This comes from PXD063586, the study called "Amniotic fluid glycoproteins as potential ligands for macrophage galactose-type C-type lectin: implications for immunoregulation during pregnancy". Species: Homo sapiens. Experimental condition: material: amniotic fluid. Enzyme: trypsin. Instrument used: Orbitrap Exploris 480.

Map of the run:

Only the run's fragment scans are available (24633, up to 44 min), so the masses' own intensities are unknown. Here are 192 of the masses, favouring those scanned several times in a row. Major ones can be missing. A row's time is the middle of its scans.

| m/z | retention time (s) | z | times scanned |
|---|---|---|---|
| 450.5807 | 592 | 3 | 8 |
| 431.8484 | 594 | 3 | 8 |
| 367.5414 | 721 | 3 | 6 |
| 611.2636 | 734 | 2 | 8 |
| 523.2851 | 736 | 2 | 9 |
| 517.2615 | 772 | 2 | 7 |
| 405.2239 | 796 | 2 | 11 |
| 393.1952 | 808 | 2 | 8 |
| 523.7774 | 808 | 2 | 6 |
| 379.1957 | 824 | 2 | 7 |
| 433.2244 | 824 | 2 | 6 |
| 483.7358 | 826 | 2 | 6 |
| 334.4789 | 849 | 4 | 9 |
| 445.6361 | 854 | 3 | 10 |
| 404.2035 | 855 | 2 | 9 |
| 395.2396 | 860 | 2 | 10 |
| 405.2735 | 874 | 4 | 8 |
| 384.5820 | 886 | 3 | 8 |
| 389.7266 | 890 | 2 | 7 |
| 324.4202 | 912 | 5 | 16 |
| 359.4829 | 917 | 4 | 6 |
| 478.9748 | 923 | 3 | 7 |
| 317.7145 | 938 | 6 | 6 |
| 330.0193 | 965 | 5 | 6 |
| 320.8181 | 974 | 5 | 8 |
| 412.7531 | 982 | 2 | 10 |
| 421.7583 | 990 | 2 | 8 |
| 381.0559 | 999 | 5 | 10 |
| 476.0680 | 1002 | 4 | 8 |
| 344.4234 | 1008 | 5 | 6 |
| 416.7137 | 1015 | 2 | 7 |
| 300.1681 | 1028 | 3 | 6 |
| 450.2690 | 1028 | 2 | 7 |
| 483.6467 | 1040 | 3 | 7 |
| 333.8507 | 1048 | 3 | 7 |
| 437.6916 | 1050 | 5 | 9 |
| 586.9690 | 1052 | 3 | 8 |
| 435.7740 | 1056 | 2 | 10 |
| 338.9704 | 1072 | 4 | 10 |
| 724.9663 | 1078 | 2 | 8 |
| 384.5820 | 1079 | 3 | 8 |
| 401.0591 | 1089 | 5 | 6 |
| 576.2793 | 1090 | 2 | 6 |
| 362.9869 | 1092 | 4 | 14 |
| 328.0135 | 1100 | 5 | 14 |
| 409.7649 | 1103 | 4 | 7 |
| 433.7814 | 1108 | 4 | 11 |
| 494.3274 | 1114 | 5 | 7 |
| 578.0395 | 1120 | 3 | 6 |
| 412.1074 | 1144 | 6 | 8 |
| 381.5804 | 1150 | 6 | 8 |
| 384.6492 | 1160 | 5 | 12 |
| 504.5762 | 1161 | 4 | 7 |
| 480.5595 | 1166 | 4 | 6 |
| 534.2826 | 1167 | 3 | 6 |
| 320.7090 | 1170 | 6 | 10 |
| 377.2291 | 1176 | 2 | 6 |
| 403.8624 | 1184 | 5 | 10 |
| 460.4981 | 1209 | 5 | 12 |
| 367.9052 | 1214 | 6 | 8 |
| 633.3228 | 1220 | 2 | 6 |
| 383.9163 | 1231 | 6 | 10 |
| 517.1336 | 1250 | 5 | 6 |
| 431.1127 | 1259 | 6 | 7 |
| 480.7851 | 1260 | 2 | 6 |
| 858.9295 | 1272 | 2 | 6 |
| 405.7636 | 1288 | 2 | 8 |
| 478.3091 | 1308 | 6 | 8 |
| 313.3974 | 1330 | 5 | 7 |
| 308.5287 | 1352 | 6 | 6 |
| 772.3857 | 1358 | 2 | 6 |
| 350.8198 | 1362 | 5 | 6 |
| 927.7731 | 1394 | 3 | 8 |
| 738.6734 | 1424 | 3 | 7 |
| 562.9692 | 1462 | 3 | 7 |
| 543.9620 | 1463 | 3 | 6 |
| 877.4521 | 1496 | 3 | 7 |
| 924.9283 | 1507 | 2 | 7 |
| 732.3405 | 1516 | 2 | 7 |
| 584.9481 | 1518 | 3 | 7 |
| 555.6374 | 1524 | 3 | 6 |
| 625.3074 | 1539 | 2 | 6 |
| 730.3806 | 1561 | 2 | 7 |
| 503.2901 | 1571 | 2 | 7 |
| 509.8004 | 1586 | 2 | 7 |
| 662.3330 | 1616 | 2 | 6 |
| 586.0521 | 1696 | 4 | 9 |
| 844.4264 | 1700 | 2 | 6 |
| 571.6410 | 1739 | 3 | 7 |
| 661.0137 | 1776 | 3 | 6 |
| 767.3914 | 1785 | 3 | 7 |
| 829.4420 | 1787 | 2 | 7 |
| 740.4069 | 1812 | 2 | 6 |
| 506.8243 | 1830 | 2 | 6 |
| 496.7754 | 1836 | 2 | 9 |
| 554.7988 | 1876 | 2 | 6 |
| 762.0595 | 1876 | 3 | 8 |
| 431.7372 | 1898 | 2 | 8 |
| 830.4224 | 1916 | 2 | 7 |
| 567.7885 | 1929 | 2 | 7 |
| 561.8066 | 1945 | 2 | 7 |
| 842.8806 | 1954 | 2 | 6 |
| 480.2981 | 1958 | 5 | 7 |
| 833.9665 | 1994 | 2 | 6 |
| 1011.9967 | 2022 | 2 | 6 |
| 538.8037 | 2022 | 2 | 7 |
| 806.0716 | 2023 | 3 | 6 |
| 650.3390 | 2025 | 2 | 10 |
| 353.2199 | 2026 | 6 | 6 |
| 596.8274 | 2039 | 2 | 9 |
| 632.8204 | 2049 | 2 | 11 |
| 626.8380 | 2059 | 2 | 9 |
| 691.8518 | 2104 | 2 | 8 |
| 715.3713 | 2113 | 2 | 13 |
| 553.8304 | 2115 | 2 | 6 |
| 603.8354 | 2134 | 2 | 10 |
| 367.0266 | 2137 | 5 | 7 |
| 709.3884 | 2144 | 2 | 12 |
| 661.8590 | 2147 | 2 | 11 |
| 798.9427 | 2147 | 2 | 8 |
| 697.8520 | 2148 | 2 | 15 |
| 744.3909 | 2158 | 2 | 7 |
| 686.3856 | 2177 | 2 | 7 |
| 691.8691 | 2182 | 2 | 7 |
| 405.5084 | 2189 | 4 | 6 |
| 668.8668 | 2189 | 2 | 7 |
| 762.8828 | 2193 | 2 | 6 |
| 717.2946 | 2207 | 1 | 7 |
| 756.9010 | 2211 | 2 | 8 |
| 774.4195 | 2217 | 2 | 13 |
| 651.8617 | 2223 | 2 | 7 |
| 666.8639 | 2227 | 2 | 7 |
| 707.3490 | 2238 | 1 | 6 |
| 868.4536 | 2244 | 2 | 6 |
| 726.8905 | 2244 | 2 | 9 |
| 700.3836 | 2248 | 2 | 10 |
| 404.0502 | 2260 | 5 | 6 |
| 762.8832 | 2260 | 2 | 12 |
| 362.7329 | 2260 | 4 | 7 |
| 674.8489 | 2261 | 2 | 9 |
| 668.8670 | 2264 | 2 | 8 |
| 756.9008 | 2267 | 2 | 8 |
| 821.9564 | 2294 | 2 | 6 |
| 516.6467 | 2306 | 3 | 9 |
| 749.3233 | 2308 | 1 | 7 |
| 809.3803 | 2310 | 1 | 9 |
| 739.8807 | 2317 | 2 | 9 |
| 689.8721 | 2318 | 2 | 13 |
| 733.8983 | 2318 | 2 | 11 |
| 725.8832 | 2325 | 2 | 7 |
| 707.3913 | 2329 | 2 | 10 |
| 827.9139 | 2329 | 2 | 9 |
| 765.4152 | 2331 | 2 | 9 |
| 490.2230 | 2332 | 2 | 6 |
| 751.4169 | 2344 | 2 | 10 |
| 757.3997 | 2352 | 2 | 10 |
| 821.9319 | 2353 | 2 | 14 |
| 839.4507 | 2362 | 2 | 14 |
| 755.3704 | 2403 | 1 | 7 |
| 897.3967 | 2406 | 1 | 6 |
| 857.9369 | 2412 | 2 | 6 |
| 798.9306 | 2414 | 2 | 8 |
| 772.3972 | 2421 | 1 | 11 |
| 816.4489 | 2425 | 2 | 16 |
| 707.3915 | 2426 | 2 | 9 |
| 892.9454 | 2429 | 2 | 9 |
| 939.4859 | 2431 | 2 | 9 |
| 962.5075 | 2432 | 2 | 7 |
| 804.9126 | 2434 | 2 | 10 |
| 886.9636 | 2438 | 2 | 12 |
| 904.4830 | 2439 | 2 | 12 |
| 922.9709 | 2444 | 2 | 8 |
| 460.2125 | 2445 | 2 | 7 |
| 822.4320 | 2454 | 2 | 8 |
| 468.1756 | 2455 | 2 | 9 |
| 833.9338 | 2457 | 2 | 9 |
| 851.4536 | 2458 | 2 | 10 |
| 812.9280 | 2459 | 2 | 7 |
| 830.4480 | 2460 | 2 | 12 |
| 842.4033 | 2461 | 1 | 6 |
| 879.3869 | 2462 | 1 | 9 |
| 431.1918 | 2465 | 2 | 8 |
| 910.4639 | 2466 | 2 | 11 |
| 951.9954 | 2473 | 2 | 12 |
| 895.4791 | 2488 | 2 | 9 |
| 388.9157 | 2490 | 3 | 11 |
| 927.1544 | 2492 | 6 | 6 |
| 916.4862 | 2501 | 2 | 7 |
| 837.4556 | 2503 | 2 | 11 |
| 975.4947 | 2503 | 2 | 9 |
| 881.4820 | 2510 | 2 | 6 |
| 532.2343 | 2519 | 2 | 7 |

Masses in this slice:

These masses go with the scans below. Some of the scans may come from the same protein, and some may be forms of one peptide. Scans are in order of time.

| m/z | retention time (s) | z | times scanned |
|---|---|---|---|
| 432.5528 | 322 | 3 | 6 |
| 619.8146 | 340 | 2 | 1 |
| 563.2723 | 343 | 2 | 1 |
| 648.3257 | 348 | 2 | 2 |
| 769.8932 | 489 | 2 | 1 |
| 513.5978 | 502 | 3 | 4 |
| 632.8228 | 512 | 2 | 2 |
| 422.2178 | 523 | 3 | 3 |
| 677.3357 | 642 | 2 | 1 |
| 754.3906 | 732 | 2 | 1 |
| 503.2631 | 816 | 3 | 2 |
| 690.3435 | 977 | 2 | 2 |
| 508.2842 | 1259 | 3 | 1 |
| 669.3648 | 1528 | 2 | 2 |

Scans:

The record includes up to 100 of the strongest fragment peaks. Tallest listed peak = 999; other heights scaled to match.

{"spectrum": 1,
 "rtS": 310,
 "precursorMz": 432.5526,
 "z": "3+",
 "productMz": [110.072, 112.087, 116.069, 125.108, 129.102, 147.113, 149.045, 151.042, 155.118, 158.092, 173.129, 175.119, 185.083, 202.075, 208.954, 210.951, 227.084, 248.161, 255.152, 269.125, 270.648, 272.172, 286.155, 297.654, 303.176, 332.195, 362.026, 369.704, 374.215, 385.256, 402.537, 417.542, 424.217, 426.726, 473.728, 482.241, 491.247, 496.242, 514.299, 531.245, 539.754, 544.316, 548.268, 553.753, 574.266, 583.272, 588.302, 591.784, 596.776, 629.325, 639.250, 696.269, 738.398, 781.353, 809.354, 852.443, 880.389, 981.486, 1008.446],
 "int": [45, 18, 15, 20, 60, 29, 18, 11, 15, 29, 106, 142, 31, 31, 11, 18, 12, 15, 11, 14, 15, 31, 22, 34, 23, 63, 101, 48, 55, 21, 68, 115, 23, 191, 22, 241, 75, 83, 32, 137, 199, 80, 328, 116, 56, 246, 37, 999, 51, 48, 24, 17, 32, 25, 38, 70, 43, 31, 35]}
Assignments:
  591.784 y10++
  548.268 y9++
  583.272 y10-NH3++
  482.241 y8-H2O++
  539.754 y9-NH3++
  426.726 y7++
  175.119 y1+
  173.129 a2+
  544.316 y5+
  491.247 y8++
  852.443 y7+
  374.215 y3+
  369.704 y6++
  110.072 Imm-H
  809.354 b7+
  738.398 y6+
  981.486 y8+
  158.092 y1-NH3+
  781.353 a7+
  303.176 y2+
  112.087 Imm-R-NH3
Possible peptides: {"LSNENH(+57.02)GIAQR": 0.90}
Protein: Inter-alpha-trypsin inhibitor heavy chain H2 (ITIH2, P19823)

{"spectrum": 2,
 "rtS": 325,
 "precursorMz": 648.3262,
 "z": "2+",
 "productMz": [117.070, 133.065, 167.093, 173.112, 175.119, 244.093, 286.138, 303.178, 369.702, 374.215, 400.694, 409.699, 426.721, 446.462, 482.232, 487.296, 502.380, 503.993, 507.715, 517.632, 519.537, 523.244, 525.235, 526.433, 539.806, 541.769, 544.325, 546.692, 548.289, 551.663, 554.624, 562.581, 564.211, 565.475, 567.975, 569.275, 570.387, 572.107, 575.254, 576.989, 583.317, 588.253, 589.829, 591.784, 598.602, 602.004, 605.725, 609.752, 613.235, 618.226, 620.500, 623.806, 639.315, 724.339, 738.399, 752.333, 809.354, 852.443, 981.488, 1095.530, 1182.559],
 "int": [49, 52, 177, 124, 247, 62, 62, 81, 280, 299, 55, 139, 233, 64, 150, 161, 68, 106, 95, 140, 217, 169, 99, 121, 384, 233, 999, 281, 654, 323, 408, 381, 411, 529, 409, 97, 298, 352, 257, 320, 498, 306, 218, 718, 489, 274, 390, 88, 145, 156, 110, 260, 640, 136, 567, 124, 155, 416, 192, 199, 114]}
The same neutral mass as scan 1, at another charge and at about the same time. Shared peaks include that scan's y3+, y5+, y6+, y6++, y7+, y7++, y8+ and y10++.
Assignments:
  544.325 y5+
  591.784 y10++
  639.315 precursor-H2O++
  738.399 y6+
  852.443 y7+
  374.215 y3+
  369.702 y6++
  175.119 y1+
  426.721 y7++
  1095.530 y9+
  981.488 y8+
  487.296 y4+
  809.354 b7+
  724.339 a6+
  752.333 b6+
  1182.559 y10+
  303.178 y2+
Possible peptides: {"LSNENH(+57.02)GIAQR": 0.90}
Protein: Inter-alpha-trypsin inhibitor heavy chain H2 (ITIH2, P19823)

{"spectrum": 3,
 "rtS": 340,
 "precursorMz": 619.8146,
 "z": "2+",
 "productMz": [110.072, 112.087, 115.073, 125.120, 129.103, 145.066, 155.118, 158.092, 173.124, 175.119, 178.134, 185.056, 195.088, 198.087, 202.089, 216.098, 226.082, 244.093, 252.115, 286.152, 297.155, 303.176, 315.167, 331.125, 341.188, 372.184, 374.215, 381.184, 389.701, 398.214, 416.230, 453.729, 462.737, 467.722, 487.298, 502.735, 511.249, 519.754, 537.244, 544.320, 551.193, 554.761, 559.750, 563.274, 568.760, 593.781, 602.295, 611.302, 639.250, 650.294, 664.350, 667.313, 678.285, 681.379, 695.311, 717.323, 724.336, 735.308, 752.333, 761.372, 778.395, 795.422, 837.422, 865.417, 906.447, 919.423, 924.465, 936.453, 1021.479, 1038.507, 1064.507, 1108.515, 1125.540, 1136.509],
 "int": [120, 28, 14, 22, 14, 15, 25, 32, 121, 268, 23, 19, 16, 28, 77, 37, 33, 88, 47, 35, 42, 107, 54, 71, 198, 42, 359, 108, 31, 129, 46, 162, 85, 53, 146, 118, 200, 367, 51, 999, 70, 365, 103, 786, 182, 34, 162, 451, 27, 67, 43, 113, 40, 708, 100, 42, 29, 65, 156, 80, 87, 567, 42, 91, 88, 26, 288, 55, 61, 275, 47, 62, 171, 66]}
Relative to scan 1, this peptide measures about 57.02 Da lighter. Recurring here: that scan's y1+, y2+, y3+ and y5+. Shifted by that mass, divided by the ion's charge: that scan's b7+ to 752.333, y6+ to 681.379, y7+ to 795.422, y7++ to 398.214, y8+ to 924.465.
Assignments:
  544.320 y5+
  563.274 y10++
  681.379 y6+
  795.422 y7+
  611.302 precursor-NH3++
  519.754 y9++
  554.761 y10-NH3++
  374.215 y3+
  924.465 y8+
  1038.507 y9+
  175.119 y1+
  511.249 y9-NH3++
  1125.540 y10+
  453.729 y8-H2O++
  752.333 b7+
  487.298 y4+
  398.214 y7++
  110.072 Imm-H
  667.313 a6+
  303.176 y2+
  695.311 b6+
  865.417 b8+
  244.093 NE internal
  906.447 y8-H2O+
  778.395 y7-NH3+
  462.737 y8++
  331.125 SNE internal
  735.308 b7-NH3+
  1108.515 y10-NH3+
  1021.479 y9-NH3+
  936.453 b9+
  315.167 b3+
  1064.507 b10+
  664.350 y6-NH3+
  297.155 b3-H2O+
  837.422 a8+
  678.285 b6-NH3+
  216.098 NE-CO internal
  286.152 y2-NH3+
  226.082 NE-H2O internal
  158.092 y1-NH3+
  389.701 y7-NH3++
  724.336 a7+
  112.087 Imm-R-NH3
  919.423 b9-NH3+
  195.088 HG internal
Possible peptides: {"LSNENHGIAQR": 0.99}
Protein: Inter-alpha-trypsin inhibitor heavy chain H2 (ITIH2, P19823)

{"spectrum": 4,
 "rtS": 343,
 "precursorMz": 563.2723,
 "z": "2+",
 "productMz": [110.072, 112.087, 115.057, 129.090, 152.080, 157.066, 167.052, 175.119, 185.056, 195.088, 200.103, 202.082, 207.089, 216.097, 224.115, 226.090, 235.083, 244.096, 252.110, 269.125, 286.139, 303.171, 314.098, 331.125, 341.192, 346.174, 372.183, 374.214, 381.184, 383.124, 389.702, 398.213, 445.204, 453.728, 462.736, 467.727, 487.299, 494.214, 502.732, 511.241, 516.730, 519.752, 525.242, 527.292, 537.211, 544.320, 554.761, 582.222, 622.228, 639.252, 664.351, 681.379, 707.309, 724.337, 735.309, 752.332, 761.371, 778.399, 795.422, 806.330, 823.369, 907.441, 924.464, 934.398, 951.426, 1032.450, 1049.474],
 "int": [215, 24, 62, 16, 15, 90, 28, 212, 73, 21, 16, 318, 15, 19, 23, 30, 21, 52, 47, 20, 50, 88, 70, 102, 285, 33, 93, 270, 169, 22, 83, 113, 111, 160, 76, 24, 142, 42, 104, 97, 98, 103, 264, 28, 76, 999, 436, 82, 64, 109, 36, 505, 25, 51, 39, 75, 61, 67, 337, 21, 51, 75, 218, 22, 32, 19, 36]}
Relative to scan 3, this peptide measures about 113.08 Da lighter. The peaks in common include that scan's y4+, y5+, y6+, y7+, y7++, y8+, y8++ and y9++. Moved by the same mass: scan 3's b3+ to 202.082 (b2+ here), b6+ to 582.222 (b5+ here), b7+ to 639.252 (b6+ here), b8+ to 752.332 (b7+ here), b9+ to 823.369 (b8+ here).
Assignments:
  544.320 y5+
  681.379 y6+
  554.761 precursor-NH3++
  795.422 y7+
  202.082 b2+
  341.192 y6++
  374.214 y3+
  924.464 y8+
  110.072 Imm-H
  175.119 y1+
  453.728 y8-H2O++
  487.299 y4+
  398.213 y7++
  639.252 b6+
  519.752 y9++
  331.125 b3+
  511.241 y9-NH3++
  389.702 y7-NH3++
  582.222 b5+
  462.736 y8++
  752.332 b7+
  907.441 y8-NH3+
  185.056 b2-NH3+
  314.098 b3-NH3+
  778.399 y7-NH3+
  724.337 a7+
  823.369 b8+
  252.110 NH internal
  735.309 b7-NH3+
  664.351 y6-NH3+
  951.426 b9+
  527.292 y5-NH3+
  112.087 Imm-R-NH3
  224.115 NH-CO internal
  934.398 b9-NH3+
  195.088 HG internal
  200.103 AQ internal
Possible peptides: {"SNENHGIAQR": 0.99}
Protein: Inter-alpha-trypsin inhibitor heavy chain H2 (ITIH2, P19823)

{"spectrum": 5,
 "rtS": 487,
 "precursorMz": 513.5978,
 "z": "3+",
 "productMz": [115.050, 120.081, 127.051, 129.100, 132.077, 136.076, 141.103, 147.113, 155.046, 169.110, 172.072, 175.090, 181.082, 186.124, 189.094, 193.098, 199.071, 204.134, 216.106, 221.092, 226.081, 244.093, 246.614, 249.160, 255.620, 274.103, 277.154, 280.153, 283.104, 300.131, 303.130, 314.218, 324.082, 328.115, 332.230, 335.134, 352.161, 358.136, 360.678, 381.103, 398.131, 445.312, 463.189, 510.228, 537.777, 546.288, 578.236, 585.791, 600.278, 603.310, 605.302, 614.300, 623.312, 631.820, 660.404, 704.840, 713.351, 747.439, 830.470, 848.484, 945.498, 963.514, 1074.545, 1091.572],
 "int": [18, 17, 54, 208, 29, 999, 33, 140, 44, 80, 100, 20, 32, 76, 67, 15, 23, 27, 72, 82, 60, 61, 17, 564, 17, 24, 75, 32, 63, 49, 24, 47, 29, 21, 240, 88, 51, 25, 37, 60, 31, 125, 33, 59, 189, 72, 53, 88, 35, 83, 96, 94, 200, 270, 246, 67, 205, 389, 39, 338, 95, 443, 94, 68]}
Assignments:
  136.076 Imm-Y
  249.160 a2+
  963.514 y8+
  747.439 y6+
  848.484 y7+
  631.820 y11++
  660.404 y5+
  332.230 y2+
  713.351 y12++
  623.312 y11-NH3++
  537.777 y9-NH3++
  147.113 y1+
  445.312 y3+
  172.072 GN internal
  945.498 y8-H2O+
  1074.545 y9-NH3+
  335.134 YGN internal
  603.310 y10++
  221.092 YG internal
  277.154 b2+
  546.288 y9++
  1091.572 y9+
  704.840 y12-NH3++
  244.093 QD internal
  300.131 GNQ internal
  314.218 y2-H2O+
  830.470 y7-H2O+
  358.136 NQD internal
  303.130 SSQ internal
  193.098 YG-CO internal
Possible peptides: {"IYGNQDTSSQLK(+57.02)K": 0.70}
Protein: Inter-alpha-trypsin inhibitor heavy chain H2 (ITIH2, P19823), if the peptide is right

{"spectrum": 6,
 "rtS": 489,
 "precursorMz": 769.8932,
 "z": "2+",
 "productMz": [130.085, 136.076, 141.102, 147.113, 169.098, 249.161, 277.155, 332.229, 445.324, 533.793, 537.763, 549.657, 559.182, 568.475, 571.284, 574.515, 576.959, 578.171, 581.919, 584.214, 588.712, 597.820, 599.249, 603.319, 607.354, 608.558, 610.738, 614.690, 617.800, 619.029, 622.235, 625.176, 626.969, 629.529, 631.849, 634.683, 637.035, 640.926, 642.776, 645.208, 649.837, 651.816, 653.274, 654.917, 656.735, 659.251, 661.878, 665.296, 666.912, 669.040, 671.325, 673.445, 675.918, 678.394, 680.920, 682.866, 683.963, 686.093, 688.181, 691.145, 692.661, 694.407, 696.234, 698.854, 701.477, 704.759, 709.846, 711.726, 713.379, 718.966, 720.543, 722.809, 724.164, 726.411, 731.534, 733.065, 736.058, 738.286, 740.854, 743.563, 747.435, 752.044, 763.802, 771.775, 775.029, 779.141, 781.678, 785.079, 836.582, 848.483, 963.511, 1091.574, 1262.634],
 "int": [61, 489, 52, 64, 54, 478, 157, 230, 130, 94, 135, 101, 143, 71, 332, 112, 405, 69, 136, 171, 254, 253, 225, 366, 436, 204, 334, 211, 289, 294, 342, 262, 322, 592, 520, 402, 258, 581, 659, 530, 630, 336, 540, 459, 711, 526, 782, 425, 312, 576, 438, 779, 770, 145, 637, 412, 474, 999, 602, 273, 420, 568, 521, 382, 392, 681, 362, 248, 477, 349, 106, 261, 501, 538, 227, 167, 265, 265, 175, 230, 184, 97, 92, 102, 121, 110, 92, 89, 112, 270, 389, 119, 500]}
Assignments:
  1262.634 y11+
  136.076 Imm-Y
  249.161 a2+
  963.511 y8+
  603.319 y10++
  848.483 y7+
  332.229 y2+
  747.435 y6+
  277.155 b2+
  1091.574 y9+
  147.113 y1+
  130.085 y1-NH3+
Possible peptides: {"IYGNQDTSSQLK(+57.02)K": 0.40}
Protein: Inter-alpha-trypsin inhibitor heavy chain H2 (ITIH2, P19823), if the peptide is right

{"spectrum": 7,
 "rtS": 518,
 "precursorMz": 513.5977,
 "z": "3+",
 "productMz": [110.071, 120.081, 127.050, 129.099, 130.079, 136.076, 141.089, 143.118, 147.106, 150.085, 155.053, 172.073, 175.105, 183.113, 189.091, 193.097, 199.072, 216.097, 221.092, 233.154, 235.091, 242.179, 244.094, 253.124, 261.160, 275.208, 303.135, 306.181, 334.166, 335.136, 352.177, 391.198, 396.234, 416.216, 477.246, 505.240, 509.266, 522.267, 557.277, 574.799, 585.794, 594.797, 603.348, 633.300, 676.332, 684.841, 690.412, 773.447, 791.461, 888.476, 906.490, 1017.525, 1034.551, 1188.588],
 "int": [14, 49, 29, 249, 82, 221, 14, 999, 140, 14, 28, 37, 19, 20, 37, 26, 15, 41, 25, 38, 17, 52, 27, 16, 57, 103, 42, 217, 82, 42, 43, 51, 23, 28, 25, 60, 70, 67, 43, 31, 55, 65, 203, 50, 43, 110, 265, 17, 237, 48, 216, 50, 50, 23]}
Assignments:
  143.118 a1+
  690.412 y6+
  791.461 y7+
  136.076 Imm-Y
  306.181 a2+
  906.490 y8+
  684.841 y12++
  275.208 y2+
  509.266 y9-NH3++
  594.797 y11-NH3++
  505.240 b4+
  391.198 b3+
  1017.525 y9-NH3+
  1034.551 y9+
  633.300 b5+
  888.476 y8-H2O+
  676.332 y12-NH3++
  335.136 YGN internal
  216.097 SQ internal
  172.073 GN internal
  574.799 y10++
  416.216 SSQL internal
  244.094 QD internal
  193.097 YG-CO internal
  477.246 a4+
  221.092 YG internal
  1188.588 y11-NH3+
  396.234 y7++
  773.447 y7-H2O+
Possible peptides: {"(+57.02)-IYGNQDTSSQLKK": 0.90}
Protein: Inter-alpha-trypsin inhibitor heavy chain H2 (ITIH2, P19823)

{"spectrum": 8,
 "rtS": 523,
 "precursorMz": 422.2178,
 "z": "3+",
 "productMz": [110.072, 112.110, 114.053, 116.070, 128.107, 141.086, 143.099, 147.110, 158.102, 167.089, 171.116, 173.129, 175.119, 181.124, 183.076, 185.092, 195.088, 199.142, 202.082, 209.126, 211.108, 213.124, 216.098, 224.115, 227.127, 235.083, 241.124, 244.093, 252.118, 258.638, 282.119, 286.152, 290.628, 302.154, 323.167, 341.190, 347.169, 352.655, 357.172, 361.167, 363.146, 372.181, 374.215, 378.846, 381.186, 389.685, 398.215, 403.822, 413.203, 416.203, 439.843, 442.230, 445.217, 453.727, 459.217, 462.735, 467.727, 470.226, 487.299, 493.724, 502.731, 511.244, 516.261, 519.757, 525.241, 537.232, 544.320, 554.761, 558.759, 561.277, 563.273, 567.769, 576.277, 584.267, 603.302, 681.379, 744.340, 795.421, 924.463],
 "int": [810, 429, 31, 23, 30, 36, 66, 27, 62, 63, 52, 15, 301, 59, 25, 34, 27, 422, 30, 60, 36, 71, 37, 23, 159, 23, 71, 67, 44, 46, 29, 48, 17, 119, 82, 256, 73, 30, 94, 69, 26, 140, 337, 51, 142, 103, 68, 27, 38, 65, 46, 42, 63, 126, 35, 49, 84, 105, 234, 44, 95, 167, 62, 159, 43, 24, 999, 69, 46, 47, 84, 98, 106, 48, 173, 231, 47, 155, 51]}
Against scan 3, this peptide measures about 26.02 Da heavier. Shared peaks include that scan's y5+, y6+, y7+, y7++, y8+, y8++, y9++ and y10++.
Assignments:
  544.320 y5+
  110.072 Imm-H
  112.110 a1+
  199.142 a2+
  374.215 y3+
  175.119 y1+
  341.190 y6++
  487.299 y4+
  681.379 y6+
  511.244 y9-NH3++
  519.757 y9++
  795.421 y7+
  453.727 y8-H2O++
  470.226 b4+
  563.273 y10++
  323.167 b3-H2O+
  554.761 y10-NH3++
  361.167 b6++
  398.215 y7++
  244.093 NE internal
  209.126 b2-H2O+
  924.463 y8+
  462.735 y8++
  584.267 b5+
  286.152 y2-NH3+
  442.230 a4+
  216.098 NE-CO internal
  202.082 SN internal
  352.655 b6-NH3++
  195.088 HG internal
Possible peptides: {"(+26.02)-LSNENHGIAQR": 0.90}
Protein: Inter-alpha-trypsin inhibitor heavy chain H2 (ITIH2, P19823)

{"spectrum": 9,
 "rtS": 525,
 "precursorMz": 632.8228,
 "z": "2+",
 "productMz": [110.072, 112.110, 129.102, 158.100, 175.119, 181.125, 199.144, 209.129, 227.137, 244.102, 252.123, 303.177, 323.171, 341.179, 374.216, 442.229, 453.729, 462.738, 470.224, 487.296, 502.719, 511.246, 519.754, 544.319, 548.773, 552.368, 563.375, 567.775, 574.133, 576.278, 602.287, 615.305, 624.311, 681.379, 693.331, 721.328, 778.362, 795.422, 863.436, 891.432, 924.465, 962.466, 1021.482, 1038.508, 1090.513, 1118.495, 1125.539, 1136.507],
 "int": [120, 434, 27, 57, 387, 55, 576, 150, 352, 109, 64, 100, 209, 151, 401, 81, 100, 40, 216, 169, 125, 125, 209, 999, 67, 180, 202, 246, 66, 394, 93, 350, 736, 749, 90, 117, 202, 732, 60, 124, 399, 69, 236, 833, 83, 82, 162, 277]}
Same neutral mass as scan 8, in a different charge state and at about the same time. Recurring here: that scan's y3+, y4+, y5+, y6+, y7+, y8+, y8++ and y9++.
Assignments:
  544.319 y5+
  1038.508 y9+
  681.379 y6+
  624.311 precursor-NH3++
  795.422 y7+
  199.144 a2+
  112.110 a1+
  374.216 y3+
  924.465 y8+
  175.119 y1+
  227.137 b2+
  1021.482 y9-NH3+
  470.224 b4+
  519.754 y9++
  323.171 b3-H2O+
  487.296 y4+
  1125.539 y10+
  341.179 b3+
  209.129 b2-H2O+
  511.246 y9-NH3++
  891.432 b8+
  110.072 Imm-H
  721.328 b6+
  453.729 y8-H2O++
  303.177 y2+
  693.331 a6+
  1090.513 b10+
  442.229 a4+
  962.466 b9+
  863.436 a8+
  462.738 y8++
Possible peptides: {"(+26.02)-LSNENHGIAQR": 0.85}
Protein: Inter-alpha-trypsin inhibitor heavy chain H2 (ITIH2, P19823)

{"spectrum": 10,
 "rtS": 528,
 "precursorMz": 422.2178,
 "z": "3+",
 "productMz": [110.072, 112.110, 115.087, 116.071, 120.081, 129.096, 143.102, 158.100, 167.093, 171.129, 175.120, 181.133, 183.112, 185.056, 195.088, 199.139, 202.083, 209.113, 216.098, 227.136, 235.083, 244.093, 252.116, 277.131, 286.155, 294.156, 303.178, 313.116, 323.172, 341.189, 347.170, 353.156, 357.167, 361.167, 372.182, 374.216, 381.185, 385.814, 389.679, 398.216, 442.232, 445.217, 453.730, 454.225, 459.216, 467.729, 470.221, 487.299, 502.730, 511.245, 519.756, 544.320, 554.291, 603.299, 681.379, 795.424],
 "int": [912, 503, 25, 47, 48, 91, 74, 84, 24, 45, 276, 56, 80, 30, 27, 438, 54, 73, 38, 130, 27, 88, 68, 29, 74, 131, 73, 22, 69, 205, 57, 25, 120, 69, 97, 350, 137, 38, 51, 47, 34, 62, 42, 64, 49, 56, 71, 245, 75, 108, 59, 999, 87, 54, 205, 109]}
The same precursor as scan 8 and at about the same time. Recurring here: that scan's y1+, y3+, y4+, y5+, y6+, y7+, y7++ and y9++.
Assignments:
  544.320 y5+
  110.072 Imm-H
  374.216 y3+
  175.120 y1+
  487.299 y4+
  681.379 y6+
  227.136 b2+
  795.424 y7+
  511.245 y9-NH3++
  244.093 NE internal
  286.155 y2-NH3+
  303.178 y2+
  470.221 b4+
  323.172 b3-H2O+
  361.167 b6++
  454.225 y8-NH3++
  519.756 y9++
  202.083 SN internal
  389.679 b7++
  398.216 y7++
  453.730 y8-H2O++
  216.098 NE-CO internal
  442.232 a4+
  195.088 HG internal
  167.093 HG-CO internal
Possible peptides: {"(+26.02)-LSNENHGIAQR": 0.85}
Protein: Inter-alpha-trypsin inhibitor heavy chain H2 (ITIH2, P19823)

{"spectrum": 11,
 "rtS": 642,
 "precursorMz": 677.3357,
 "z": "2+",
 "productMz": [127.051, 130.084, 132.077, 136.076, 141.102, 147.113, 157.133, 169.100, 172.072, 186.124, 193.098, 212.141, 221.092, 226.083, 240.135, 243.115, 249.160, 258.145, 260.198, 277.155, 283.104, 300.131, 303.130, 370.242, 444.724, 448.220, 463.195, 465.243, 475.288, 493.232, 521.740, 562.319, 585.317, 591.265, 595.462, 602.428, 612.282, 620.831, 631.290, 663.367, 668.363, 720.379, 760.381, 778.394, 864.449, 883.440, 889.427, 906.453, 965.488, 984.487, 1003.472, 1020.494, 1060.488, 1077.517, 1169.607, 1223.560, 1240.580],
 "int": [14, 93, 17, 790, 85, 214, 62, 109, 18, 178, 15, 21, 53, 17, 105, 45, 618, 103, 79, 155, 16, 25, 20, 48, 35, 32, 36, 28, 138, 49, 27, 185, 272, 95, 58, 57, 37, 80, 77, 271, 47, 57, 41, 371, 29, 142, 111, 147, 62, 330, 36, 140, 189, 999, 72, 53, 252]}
Assignments:
  1077.517 y10+
  136.076 Imm-Y
  249.160 a2+
  778.394 y7+
  663.367 y6+
  1240.580 y11+
  147.113 y1+
  1060.488 y10-NH3+
  562.319 y5+
  277.155 b2+
  906.453 y8+
  1020.494 y9+
  475.288 y4+
  889.427 y8-NH3+
  130.084 y1-NH3+
  260.198 y2+
  221.092 YG internal
  1223.560 y11-NH3+
  370.242 y3-H2O+
  760.381 y7-H2O+
  612.282 y11-NH3++
  1003.472 y9-NH3+
  463.195 YGNQ internal
  444.724 y8-H2O++
  448.220 b4+
  300.131 GNQ internal
  303.130 SSQ internal
  172.072 GN internal
  193.098 YG-CO internal
Possible peptides: {"IYGNQDTSSQLK": 0.99}
Protein: Inter-alpha-trypsin inhibitor heavy chain H2 (ITIH2, P19823)

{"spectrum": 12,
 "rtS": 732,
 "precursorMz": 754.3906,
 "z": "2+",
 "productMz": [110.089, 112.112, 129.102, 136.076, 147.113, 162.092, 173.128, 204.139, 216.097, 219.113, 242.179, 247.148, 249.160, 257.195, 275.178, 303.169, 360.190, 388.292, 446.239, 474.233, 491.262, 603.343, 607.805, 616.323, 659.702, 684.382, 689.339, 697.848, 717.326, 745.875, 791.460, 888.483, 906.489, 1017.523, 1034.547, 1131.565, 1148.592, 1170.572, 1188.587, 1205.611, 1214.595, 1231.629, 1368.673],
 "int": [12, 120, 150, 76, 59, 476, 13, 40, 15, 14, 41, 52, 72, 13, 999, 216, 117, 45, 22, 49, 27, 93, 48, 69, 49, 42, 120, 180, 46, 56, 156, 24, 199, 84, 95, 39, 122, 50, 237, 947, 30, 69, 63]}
Compared with scan 7, this peptide measures about 31.00 Da lighter. The peaks in common include scan 7's y7+, y8+ and y9+. Moved by the same mass: that scan's b3+ to 360.190, b4+ to 474.233.
Assignments:
  275.178 a2+
  1205.611 y11+
  1188.587 y11-NH3+
  303.169 b2+
  906.489 y8+
  791.460 y7+
  129.102 y1-H2O+
  1148.592 y10+
  112.112 a1+
  360.190 b3+
  1034.547 y9+
  1017.523 y9-NH3+
  136.076 Imm-Y
  1368.673 y12+
  147.113 y1+
  745.875 precursor-NH3++
  474.233 b4+
  717.326 b6+
  388.292 y3+
  1131.565 y10-NH3+
  888.483 y8-H2O+
  446.239 a4+
  216.097 SQ internal
  257.195 y2-H2O+
Possible peptides: {"(+26.02)-IYGNQDTSSQLKK": 0.65}
Protein: Inter-alpha-trypsin inhibitor heavy chain H2 (ITIH2, P19823), if the peptide is right

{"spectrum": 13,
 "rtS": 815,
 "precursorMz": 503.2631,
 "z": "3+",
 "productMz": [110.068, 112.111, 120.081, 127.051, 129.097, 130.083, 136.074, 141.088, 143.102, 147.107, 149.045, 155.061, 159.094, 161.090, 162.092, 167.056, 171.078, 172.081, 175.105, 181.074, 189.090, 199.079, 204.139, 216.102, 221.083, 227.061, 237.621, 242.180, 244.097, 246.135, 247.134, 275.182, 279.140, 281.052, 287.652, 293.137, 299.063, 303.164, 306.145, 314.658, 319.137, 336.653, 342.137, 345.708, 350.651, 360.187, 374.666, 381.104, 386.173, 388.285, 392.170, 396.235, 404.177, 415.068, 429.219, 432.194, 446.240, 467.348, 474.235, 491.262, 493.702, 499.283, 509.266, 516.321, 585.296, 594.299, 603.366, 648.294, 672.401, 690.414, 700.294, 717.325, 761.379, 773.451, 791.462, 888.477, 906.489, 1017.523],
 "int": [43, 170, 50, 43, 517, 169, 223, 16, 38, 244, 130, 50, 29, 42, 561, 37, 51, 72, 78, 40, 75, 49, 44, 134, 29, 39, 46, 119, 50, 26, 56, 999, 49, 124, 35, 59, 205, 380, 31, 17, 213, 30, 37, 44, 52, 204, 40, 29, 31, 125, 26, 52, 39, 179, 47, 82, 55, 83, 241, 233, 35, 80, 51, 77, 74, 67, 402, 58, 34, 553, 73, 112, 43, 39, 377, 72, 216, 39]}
Against scan 7, this peptide measures about 31.00 Da lighter. The peaks in common include scan 7's y6+, y7+, y7++ and y8+. Shifted by that mass: that scan's b3+ to 360.187, b4+ to 474.235.
Assignments:
  690.414 y6+
  791.462 y7+
  474.235 b4+
  136.074 Imm-Y
  906.489 y8+
  360.187 b3+
  112.111 a1+
  717.325 b6+
  700.294 b6-NH3+
  888.477 y8-H2O+
  594.299 y11-H2O++
  446.240 a4+
  396.235 y7++
  509.266 y9-NH3++
  345.708 y6++
  404.177 TSSQ internal
  1017.523 y9-NH3+
  773.451 y7-H2O+
  672.401 y6-H2O+
Possible peptides: {"(+26.02)-IYGNQDTSSQLKK": 0.90}
Protein: Inter-alpha-trypsin inhibitor heavy chain H2 (ITIH2, P19823)

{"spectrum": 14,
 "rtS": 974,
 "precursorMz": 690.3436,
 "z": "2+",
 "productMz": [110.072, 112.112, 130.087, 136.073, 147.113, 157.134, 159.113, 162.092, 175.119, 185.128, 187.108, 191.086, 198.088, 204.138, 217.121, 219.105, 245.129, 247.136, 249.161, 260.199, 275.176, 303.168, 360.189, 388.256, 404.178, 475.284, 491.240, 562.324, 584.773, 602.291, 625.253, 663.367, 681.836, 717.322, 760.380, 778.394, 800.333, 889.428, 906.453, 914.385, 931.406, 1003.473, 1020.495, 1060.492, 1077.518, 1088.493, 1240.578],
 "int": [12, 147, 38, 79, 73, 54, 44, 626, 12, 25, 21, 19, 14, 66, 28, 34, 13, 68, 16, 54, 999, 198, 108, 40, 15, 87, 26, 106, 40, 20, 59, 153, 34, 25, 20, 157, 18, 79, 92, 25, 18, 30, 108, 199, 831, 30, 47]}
Against scan 11, the neutral mass is about 26.02 Da heavier. Shared peaks include scan 11's y4+, y5+, y6+, y7+, y8+, y9+, y10+ and y11+. Shifted by that mass: that scan's b2+ to 303.168.
Assignments:
  275.176 a2+
  1077.518 y10+
  1060.492 y10-NH3+
  303.168 b2+
  778.394 y7+
  663.367 y6+
  112.112 a1+
  360.189 b3+
  1020.495 y9+
  562.324 y5+
  906.453 y8+
  475.284 y4+
  889.428 y8-NH3+
  147.113 y1+
  260.199 y2+
  1240.578 y11+
  388.256 y3+
  130.087 y1-NH3+
  681.836 precursor-NH3++
  1003.473 y9-NH3+
  717.322 b6+
  602.291 b5+
  760.380 y7-H2O+
  404.178 TSSQ internal
Possible peptides: {"(+26.02)-IYGNQDTSSQLK": 0.80}
Protein: Inter-alpha-trypsin inhibitor heavy chain H2 (ITIH2, P19823), if the peptide is right

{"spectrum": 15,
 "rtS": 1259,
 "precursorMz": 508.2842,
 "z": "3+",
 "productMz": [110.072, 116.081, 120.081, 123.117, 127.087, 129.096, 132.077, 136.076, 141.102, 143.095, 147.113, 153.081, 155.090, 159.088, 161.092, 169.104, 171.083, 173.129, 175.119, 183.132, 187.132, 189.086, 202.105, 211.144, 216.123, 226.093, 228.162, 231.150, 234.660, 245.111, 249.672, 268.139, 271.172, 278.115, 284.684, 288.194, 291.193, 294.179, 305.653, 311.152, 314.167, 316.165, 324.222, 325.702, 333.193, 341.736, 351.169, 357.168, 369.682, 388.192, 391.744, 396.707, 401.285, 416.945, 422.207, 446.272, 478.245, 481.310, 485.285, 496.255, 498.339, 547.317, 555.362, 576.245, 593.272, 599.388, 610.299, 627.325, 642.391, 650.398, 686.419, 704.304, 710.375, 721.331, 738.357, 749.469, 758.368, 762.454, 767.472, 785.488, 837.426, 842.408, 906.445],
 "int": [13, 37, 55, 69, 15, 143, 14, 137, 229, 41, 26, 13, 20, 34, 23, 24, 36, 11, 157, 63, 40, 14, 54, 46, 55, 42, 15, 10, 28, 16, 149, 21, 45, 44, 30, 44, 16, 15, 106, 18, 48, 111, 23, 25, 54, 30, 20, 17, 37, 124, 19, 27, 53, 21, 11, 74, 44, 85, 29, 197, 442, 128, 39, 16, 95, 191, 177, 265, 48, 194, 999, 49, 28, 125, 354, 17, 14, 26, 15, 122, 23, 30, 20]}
Assignments:
  686.419 y6+
  498.339 y4+
  738.357 b5+
  496.255 b3+
  599.388 y5+
  610.299 b4+
  175.119 y1+
  249.672 y4++
  136.076 Imm-Y
  721.331 b5-NH3+
  785.488 y7+
  316.165 b2-NH3+
  305.653 b4++
  593.272 b4-NH3+
  481.310 y4-NH3+
  120.081 Imm-F
  333.193 b2+
  401.285 y3+
  211.144 PL internal
  278.115 YN internal
  478.245 b3-H2O+
  369.682 b5++
  837.426 b6+
  161.092 ST-CO internal
  906.445 b7-H2O+
  291.193 y5-H2O++
  767.472 y7-H2O+
  189.086 ST internal
Possible peptides: {"(+57.02)-KFYNQVSTPLLR": 0.55, "K(+57.02)FYNQVSTPLLR": 0.20}
Protein: Inter-alpha-trypsin inhibitor heavy chain H2 (ITIH2, P19823), if the peptide is right

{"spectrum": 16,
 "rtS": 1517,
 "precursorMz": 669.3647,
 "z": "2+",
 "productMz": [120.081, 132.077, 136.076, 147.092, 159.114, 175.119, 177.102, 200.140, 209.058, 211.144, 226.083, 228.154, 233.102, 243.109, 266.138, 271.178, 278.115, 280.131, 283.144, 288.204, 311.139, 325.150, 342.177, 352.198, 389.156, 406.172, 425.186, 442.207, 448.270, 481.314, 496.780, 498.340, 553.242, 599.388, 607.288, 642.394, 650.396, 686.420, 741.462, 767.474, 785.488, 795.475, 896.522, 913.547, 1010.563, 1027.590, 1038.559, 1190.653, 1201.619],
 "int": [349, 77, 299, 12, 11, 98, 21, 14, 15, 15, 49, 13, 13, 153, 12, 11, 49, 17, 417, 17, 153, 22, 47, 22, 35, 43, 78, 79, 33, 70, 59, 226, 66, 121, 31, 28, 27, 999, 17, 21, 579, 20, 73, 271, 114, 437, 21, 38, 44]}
Assignments:
  686.420 y6+
  785.488 y7+
  1027.590 y9+
  283.144 a2+
  120.081 Imm-F
  136.076 Imm-Y
  913.547 y8+
  498.340 y4+
  243.109 NQ internal
  311.139 b2+
  599.388 y5+
  1010.563 y9-NH3+
  175.119 y1+
  425.186 b3+
  896.522 y8-NH3+
  481.314 y4-NH3+
  553.242 b4+
  278.115 YN internal
  342.177 NQV internal
  406.172 YNQ internal
  1190.653 y10+
  448.270 y8-H2O++
  767.474 y7-H2O+
  288.204 y2+
  211.144 PL internal
  271.178 y2-NH3+
Possible peptides: {"FYNQVSTPLLR": 0.99}
Protein: Inter-alpha-trypsin inhibitor heavy chain H2 (ITIH2, P19823)

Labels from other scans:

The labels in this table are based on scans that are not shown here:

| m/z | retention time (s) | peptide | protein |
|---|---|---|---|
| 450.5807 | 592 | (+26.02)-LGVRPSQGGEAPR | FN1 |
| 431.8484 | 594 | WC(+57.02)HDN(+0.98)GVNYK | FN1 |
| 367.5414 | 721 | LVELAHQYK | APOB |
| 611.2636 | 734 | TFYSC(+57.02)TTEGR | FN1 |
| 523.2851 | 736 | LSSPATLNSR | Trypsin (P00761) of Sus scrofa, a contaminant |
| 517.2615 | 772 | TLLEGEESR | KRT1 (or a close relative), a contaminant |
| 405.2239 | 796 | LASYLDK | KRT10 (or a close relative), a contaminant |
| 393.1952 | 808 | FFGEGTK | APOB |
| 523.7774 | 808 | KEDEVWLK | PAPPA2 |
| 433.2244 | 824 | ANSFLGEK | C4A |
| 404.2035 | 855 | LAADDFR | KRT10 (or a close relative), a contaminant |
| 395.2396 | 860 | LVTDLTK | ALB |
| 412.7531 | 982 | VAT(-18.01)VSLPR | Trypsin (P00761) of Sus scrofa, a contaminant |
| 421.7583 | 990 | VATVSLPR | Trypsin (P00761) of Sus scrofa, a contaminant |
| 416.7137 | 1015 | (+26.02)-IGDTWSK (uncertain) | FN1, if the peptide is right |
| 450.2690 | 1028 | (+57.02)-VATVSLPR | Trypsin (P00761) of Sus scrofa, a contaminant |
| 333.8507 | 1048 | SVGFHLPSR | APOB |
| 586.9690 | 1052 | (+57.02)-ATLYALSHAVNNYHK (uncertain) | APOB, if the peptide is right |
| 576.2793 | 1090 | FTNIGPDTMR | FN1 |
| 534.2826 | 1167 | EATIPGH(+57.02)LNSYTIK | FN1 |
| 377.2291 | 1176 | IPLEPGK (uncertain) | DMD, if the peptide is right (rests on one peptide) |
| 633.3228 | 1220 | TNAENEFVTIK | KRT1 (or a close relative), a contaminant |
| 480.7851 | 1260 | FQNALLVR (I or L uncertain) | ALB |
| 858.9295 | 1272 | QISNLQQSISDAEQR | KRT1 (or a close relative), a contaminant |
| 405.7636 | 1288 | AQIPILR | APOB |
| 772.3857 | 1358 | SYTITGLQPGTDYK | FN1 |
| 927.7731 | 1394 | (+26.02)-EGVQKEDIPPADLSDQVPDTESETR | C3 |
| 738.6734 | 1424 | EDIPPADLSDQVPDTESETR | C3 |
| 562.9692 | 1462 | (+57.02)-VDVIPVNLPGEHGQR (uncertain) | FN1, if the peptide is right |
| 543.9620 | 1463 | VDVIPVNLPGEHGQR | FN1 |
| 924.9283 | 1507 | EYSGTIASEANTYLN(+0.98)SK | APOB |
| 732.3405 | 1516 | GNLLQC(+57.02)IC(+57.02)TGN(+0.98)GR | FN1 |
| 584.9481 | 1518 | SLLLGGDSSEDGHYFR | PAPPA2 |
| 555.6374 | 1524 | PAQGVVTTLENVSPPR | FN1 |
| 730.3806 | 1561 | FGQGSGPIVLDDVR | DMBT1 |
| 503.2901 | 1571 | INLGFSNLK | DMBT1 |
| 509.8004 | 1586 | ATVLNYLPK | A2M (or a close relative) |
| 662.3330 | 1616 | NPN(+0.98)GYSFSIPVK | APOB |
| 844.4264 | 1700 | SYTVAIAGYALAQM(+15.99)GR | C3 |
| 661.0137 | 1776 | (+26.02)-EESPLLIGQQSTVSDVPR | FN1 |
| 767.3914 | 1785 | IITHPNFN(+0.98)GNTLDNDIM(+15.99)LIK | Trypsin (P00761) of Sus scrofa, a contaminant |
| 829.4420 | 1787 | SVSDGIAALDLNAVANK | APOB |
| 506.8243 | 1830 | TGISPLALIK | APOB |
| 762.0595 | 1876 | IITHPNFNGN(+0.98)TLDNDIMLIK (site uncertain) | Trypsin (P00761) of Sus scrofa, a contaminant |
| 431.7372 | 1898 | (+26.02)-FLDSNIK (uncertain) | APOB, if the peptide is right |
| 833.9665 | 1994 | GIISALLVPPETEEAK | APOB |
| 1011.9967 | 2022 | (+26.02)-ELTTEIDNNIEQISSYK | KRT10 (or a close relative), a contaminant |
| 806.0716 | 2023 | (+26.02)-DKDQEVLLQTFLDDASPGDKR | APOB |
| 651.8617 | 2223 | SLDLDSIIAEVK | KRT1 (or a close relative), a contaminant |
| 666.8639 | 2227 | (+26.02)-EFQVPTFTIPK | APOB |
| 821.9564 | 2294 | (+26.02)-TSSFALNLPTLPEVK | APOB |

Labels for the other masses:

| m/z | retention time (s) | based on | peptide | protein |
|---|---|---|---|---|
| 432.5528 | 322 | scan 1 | LSNENH(+57.02)GIAQR | ITIH2 |
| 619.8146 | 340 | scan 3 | LSNENHGIAQR | ITIH2 |
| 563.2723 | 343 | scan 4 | SNENHGIAQR | ITIH2 |
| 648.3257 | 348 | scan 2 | LSNENH(+57.02)GIAQR | ITIH2 |
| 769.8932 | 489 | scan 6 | IYGNQDTSSQLK(+57.02)K (only a guess) | ITIH2, if the peptide is right |
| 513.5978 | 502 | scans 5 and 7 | (+57.02)-IYGNQDTSSQLKK | ITIH2 |
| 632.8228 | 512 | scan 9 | (+26.02)-LSNENHGIAQR | ITIH2 |
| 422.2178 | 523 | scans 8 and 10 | (+26.02)-LSNENHGIAQR | ITIH2 |
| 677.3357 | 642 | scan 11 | IYGNQDTSSQLK | ITIH2 |
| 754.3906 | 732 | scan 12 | (+26.02)-IYGNQDTSSQLKK (uncertain) | ITIH2, if the peptide is right |
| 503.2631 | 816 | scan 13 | (+26.02)-IYGNQDTSSQLKK | ITIH2 |
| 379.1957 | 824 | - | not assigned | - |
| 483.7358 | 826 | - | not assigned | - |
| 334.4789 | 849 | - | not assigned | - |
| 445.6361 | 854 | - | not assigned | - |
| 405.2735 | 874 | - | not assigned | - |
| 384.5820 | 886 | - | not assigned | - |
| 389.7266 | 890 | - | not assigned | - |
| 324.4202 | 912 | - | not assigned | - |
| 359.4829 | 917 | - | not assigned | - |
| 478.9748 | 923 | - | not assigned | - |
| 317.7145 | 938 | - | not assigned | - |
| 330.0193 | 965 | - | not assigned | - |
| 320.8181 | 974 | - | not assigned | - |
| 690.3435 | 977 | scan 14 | (+26.02)-IYGNQDTSSQLK (uncertain) | ITIH2, if the peptide is right |
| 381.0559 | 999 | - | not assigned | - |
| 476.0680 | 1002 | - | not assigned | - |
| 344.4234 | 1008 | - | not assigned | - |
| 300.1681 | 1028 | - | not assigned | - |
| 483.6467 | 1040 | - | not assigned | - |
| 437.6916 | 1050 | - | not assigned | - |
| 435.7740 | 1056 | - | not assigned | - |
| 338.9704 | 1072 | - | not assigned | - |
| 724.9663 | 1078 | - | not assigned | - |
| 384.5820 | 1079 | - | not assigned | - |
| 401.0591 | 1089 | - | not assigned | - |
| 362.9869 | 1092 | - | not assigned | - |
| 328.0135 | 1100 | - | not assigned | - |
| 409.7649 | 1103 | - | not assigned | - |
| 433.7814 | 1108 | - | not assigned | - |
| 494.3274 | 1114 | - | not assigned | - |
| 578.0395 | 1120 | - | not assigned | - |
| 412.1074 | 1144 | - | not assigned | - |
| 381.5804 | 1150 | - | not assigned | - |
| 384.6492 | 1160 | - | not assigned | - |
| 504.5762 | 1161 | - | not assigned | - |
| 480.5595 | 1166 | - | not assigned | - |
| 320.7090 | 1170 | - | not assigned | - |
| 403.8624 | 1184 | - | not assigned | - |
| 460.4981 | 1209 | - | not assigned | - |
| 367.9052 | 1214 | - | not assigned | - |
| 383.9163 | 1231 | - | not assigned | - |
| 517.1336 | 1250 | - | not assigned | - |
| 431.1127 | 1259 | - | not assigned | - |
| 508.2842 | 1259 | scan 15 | (+57.02)-KFYNQVSTPLLR (uncertain) | ITIH2, if the peptide is right |
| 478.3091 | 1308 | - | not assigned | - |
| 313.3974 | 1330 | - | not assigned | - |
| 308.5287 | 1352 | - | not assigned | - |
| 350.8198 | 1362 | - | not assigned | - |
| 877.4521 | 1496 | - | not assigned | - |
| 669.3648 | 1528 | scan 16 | FYNQVSTPLLR | ITIH2 |
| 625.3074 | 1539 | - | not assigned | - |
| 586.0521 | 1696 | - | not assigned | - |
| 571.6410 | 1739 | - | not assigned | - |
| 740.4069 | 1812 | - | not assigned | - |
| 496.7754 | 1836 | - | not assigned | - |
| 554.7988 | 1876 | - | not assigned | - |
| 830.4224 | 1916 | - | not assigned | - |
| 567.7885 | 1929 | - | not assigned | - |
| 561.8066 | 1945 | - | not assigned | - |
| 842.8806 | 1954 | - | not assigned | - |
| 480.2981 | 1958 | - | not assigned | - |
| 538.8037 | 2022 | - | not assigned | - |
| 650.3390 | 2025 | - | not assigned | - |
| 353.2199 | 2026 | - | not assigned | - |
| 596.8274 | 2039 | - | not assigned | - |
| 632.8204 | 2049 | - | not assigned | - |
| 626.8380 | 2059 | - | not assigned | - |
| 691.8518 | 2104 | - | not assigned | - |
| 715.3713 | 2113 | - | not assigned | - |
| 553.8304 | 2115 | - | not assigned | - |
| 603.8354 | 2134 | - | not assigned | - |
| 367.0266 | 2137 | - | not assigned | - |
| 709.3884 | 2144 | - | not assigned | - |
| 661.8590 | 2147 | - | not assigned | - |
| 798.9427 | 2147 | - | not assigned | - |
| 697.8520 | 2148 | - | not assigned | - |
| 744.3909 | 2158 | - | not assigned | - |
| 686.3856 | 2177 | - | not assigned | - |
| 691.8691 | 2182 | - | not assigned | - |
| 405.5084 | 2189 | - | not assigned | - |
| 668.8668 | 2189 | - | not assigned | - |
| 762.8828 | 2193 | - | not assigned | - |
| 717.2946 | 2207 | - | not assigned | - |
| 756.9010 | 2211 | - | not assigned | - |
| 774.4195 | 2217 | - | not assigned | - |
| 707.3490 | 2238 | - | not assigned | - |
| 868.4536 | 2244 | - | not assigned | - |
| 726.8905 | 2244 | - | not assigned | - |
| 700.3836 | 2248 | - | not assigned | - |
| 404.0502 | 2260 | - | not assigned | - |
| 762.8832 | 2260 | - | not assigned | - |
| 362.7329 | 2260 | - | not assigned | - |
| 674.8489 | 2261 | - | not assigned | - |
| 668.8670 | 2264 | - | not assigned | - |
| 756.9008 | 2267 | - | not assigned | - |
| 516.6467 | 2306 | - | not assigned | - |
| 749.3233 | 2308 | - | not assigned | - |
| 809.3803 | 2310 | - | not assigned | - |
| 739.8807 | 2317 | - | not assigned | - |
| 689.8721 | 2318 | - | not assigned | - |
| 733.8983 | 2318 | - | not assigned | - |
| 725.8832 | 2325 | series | probably an ethoxylated polymer, one of a series 44.026 Da apart in neutral mass | - |
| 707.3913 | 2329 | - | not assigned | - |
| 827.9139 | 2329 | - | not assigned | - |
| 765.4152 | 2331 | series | probably an ethoxylated polymer, one of a series 44.026 Da apart in neutral mass | - |
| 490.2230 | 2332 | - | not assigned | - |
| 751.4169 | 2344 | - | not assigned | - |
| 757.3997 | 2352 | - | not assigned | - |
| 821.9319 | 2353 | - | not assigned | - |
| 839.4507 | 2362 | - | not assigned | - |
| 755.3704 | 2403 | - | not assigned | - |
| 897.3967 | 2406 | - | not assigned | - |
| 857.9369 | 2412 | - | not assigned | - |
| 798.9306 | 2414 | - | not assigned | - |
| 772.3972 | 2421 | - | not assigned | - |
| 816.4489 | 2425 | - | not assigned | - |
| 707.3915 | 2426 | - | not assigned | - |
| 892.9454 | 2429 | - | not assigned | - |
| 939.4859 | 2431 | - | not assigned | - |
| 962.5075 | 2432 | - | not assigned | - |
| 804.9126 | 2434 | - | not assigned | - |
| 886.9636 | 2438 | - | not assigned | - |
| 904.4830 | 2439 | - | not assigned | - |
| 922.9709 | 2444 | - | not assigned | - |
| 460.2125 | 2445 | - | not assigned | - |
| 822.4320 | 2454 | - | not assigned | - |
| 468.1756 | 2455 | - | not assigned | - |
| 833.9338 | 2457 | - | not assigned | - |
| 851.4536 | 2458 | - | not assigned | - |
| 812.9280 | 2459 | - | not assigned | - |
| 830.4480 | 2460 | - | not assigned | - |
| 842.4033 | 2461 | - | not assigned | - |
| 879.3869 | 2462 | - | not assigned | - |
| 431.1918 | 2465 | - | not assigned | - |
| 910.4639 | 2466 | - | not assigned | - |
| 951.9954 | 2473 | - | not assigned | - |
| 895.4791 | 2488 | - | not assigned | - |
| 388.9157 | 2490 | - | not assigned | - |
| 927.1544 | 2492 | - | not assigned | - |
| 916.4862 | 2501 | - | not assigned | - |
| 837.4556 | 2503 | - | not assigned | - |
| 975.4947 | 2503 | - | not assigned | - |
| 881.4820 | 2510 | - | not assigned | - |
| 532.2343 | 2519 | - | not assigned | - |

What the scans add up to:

- Scans 1, 2, 3, 4, 7, 8, 9, 10, 11, 13 and 16: 5 peptides of Inter-alpha-trypsin inhibitor heavy chain H2 (ITIH2, P19823). These scans cover residues 465-499 of its 946 residues. Scans 5, 6, 12, 14 and 15 may belong here too.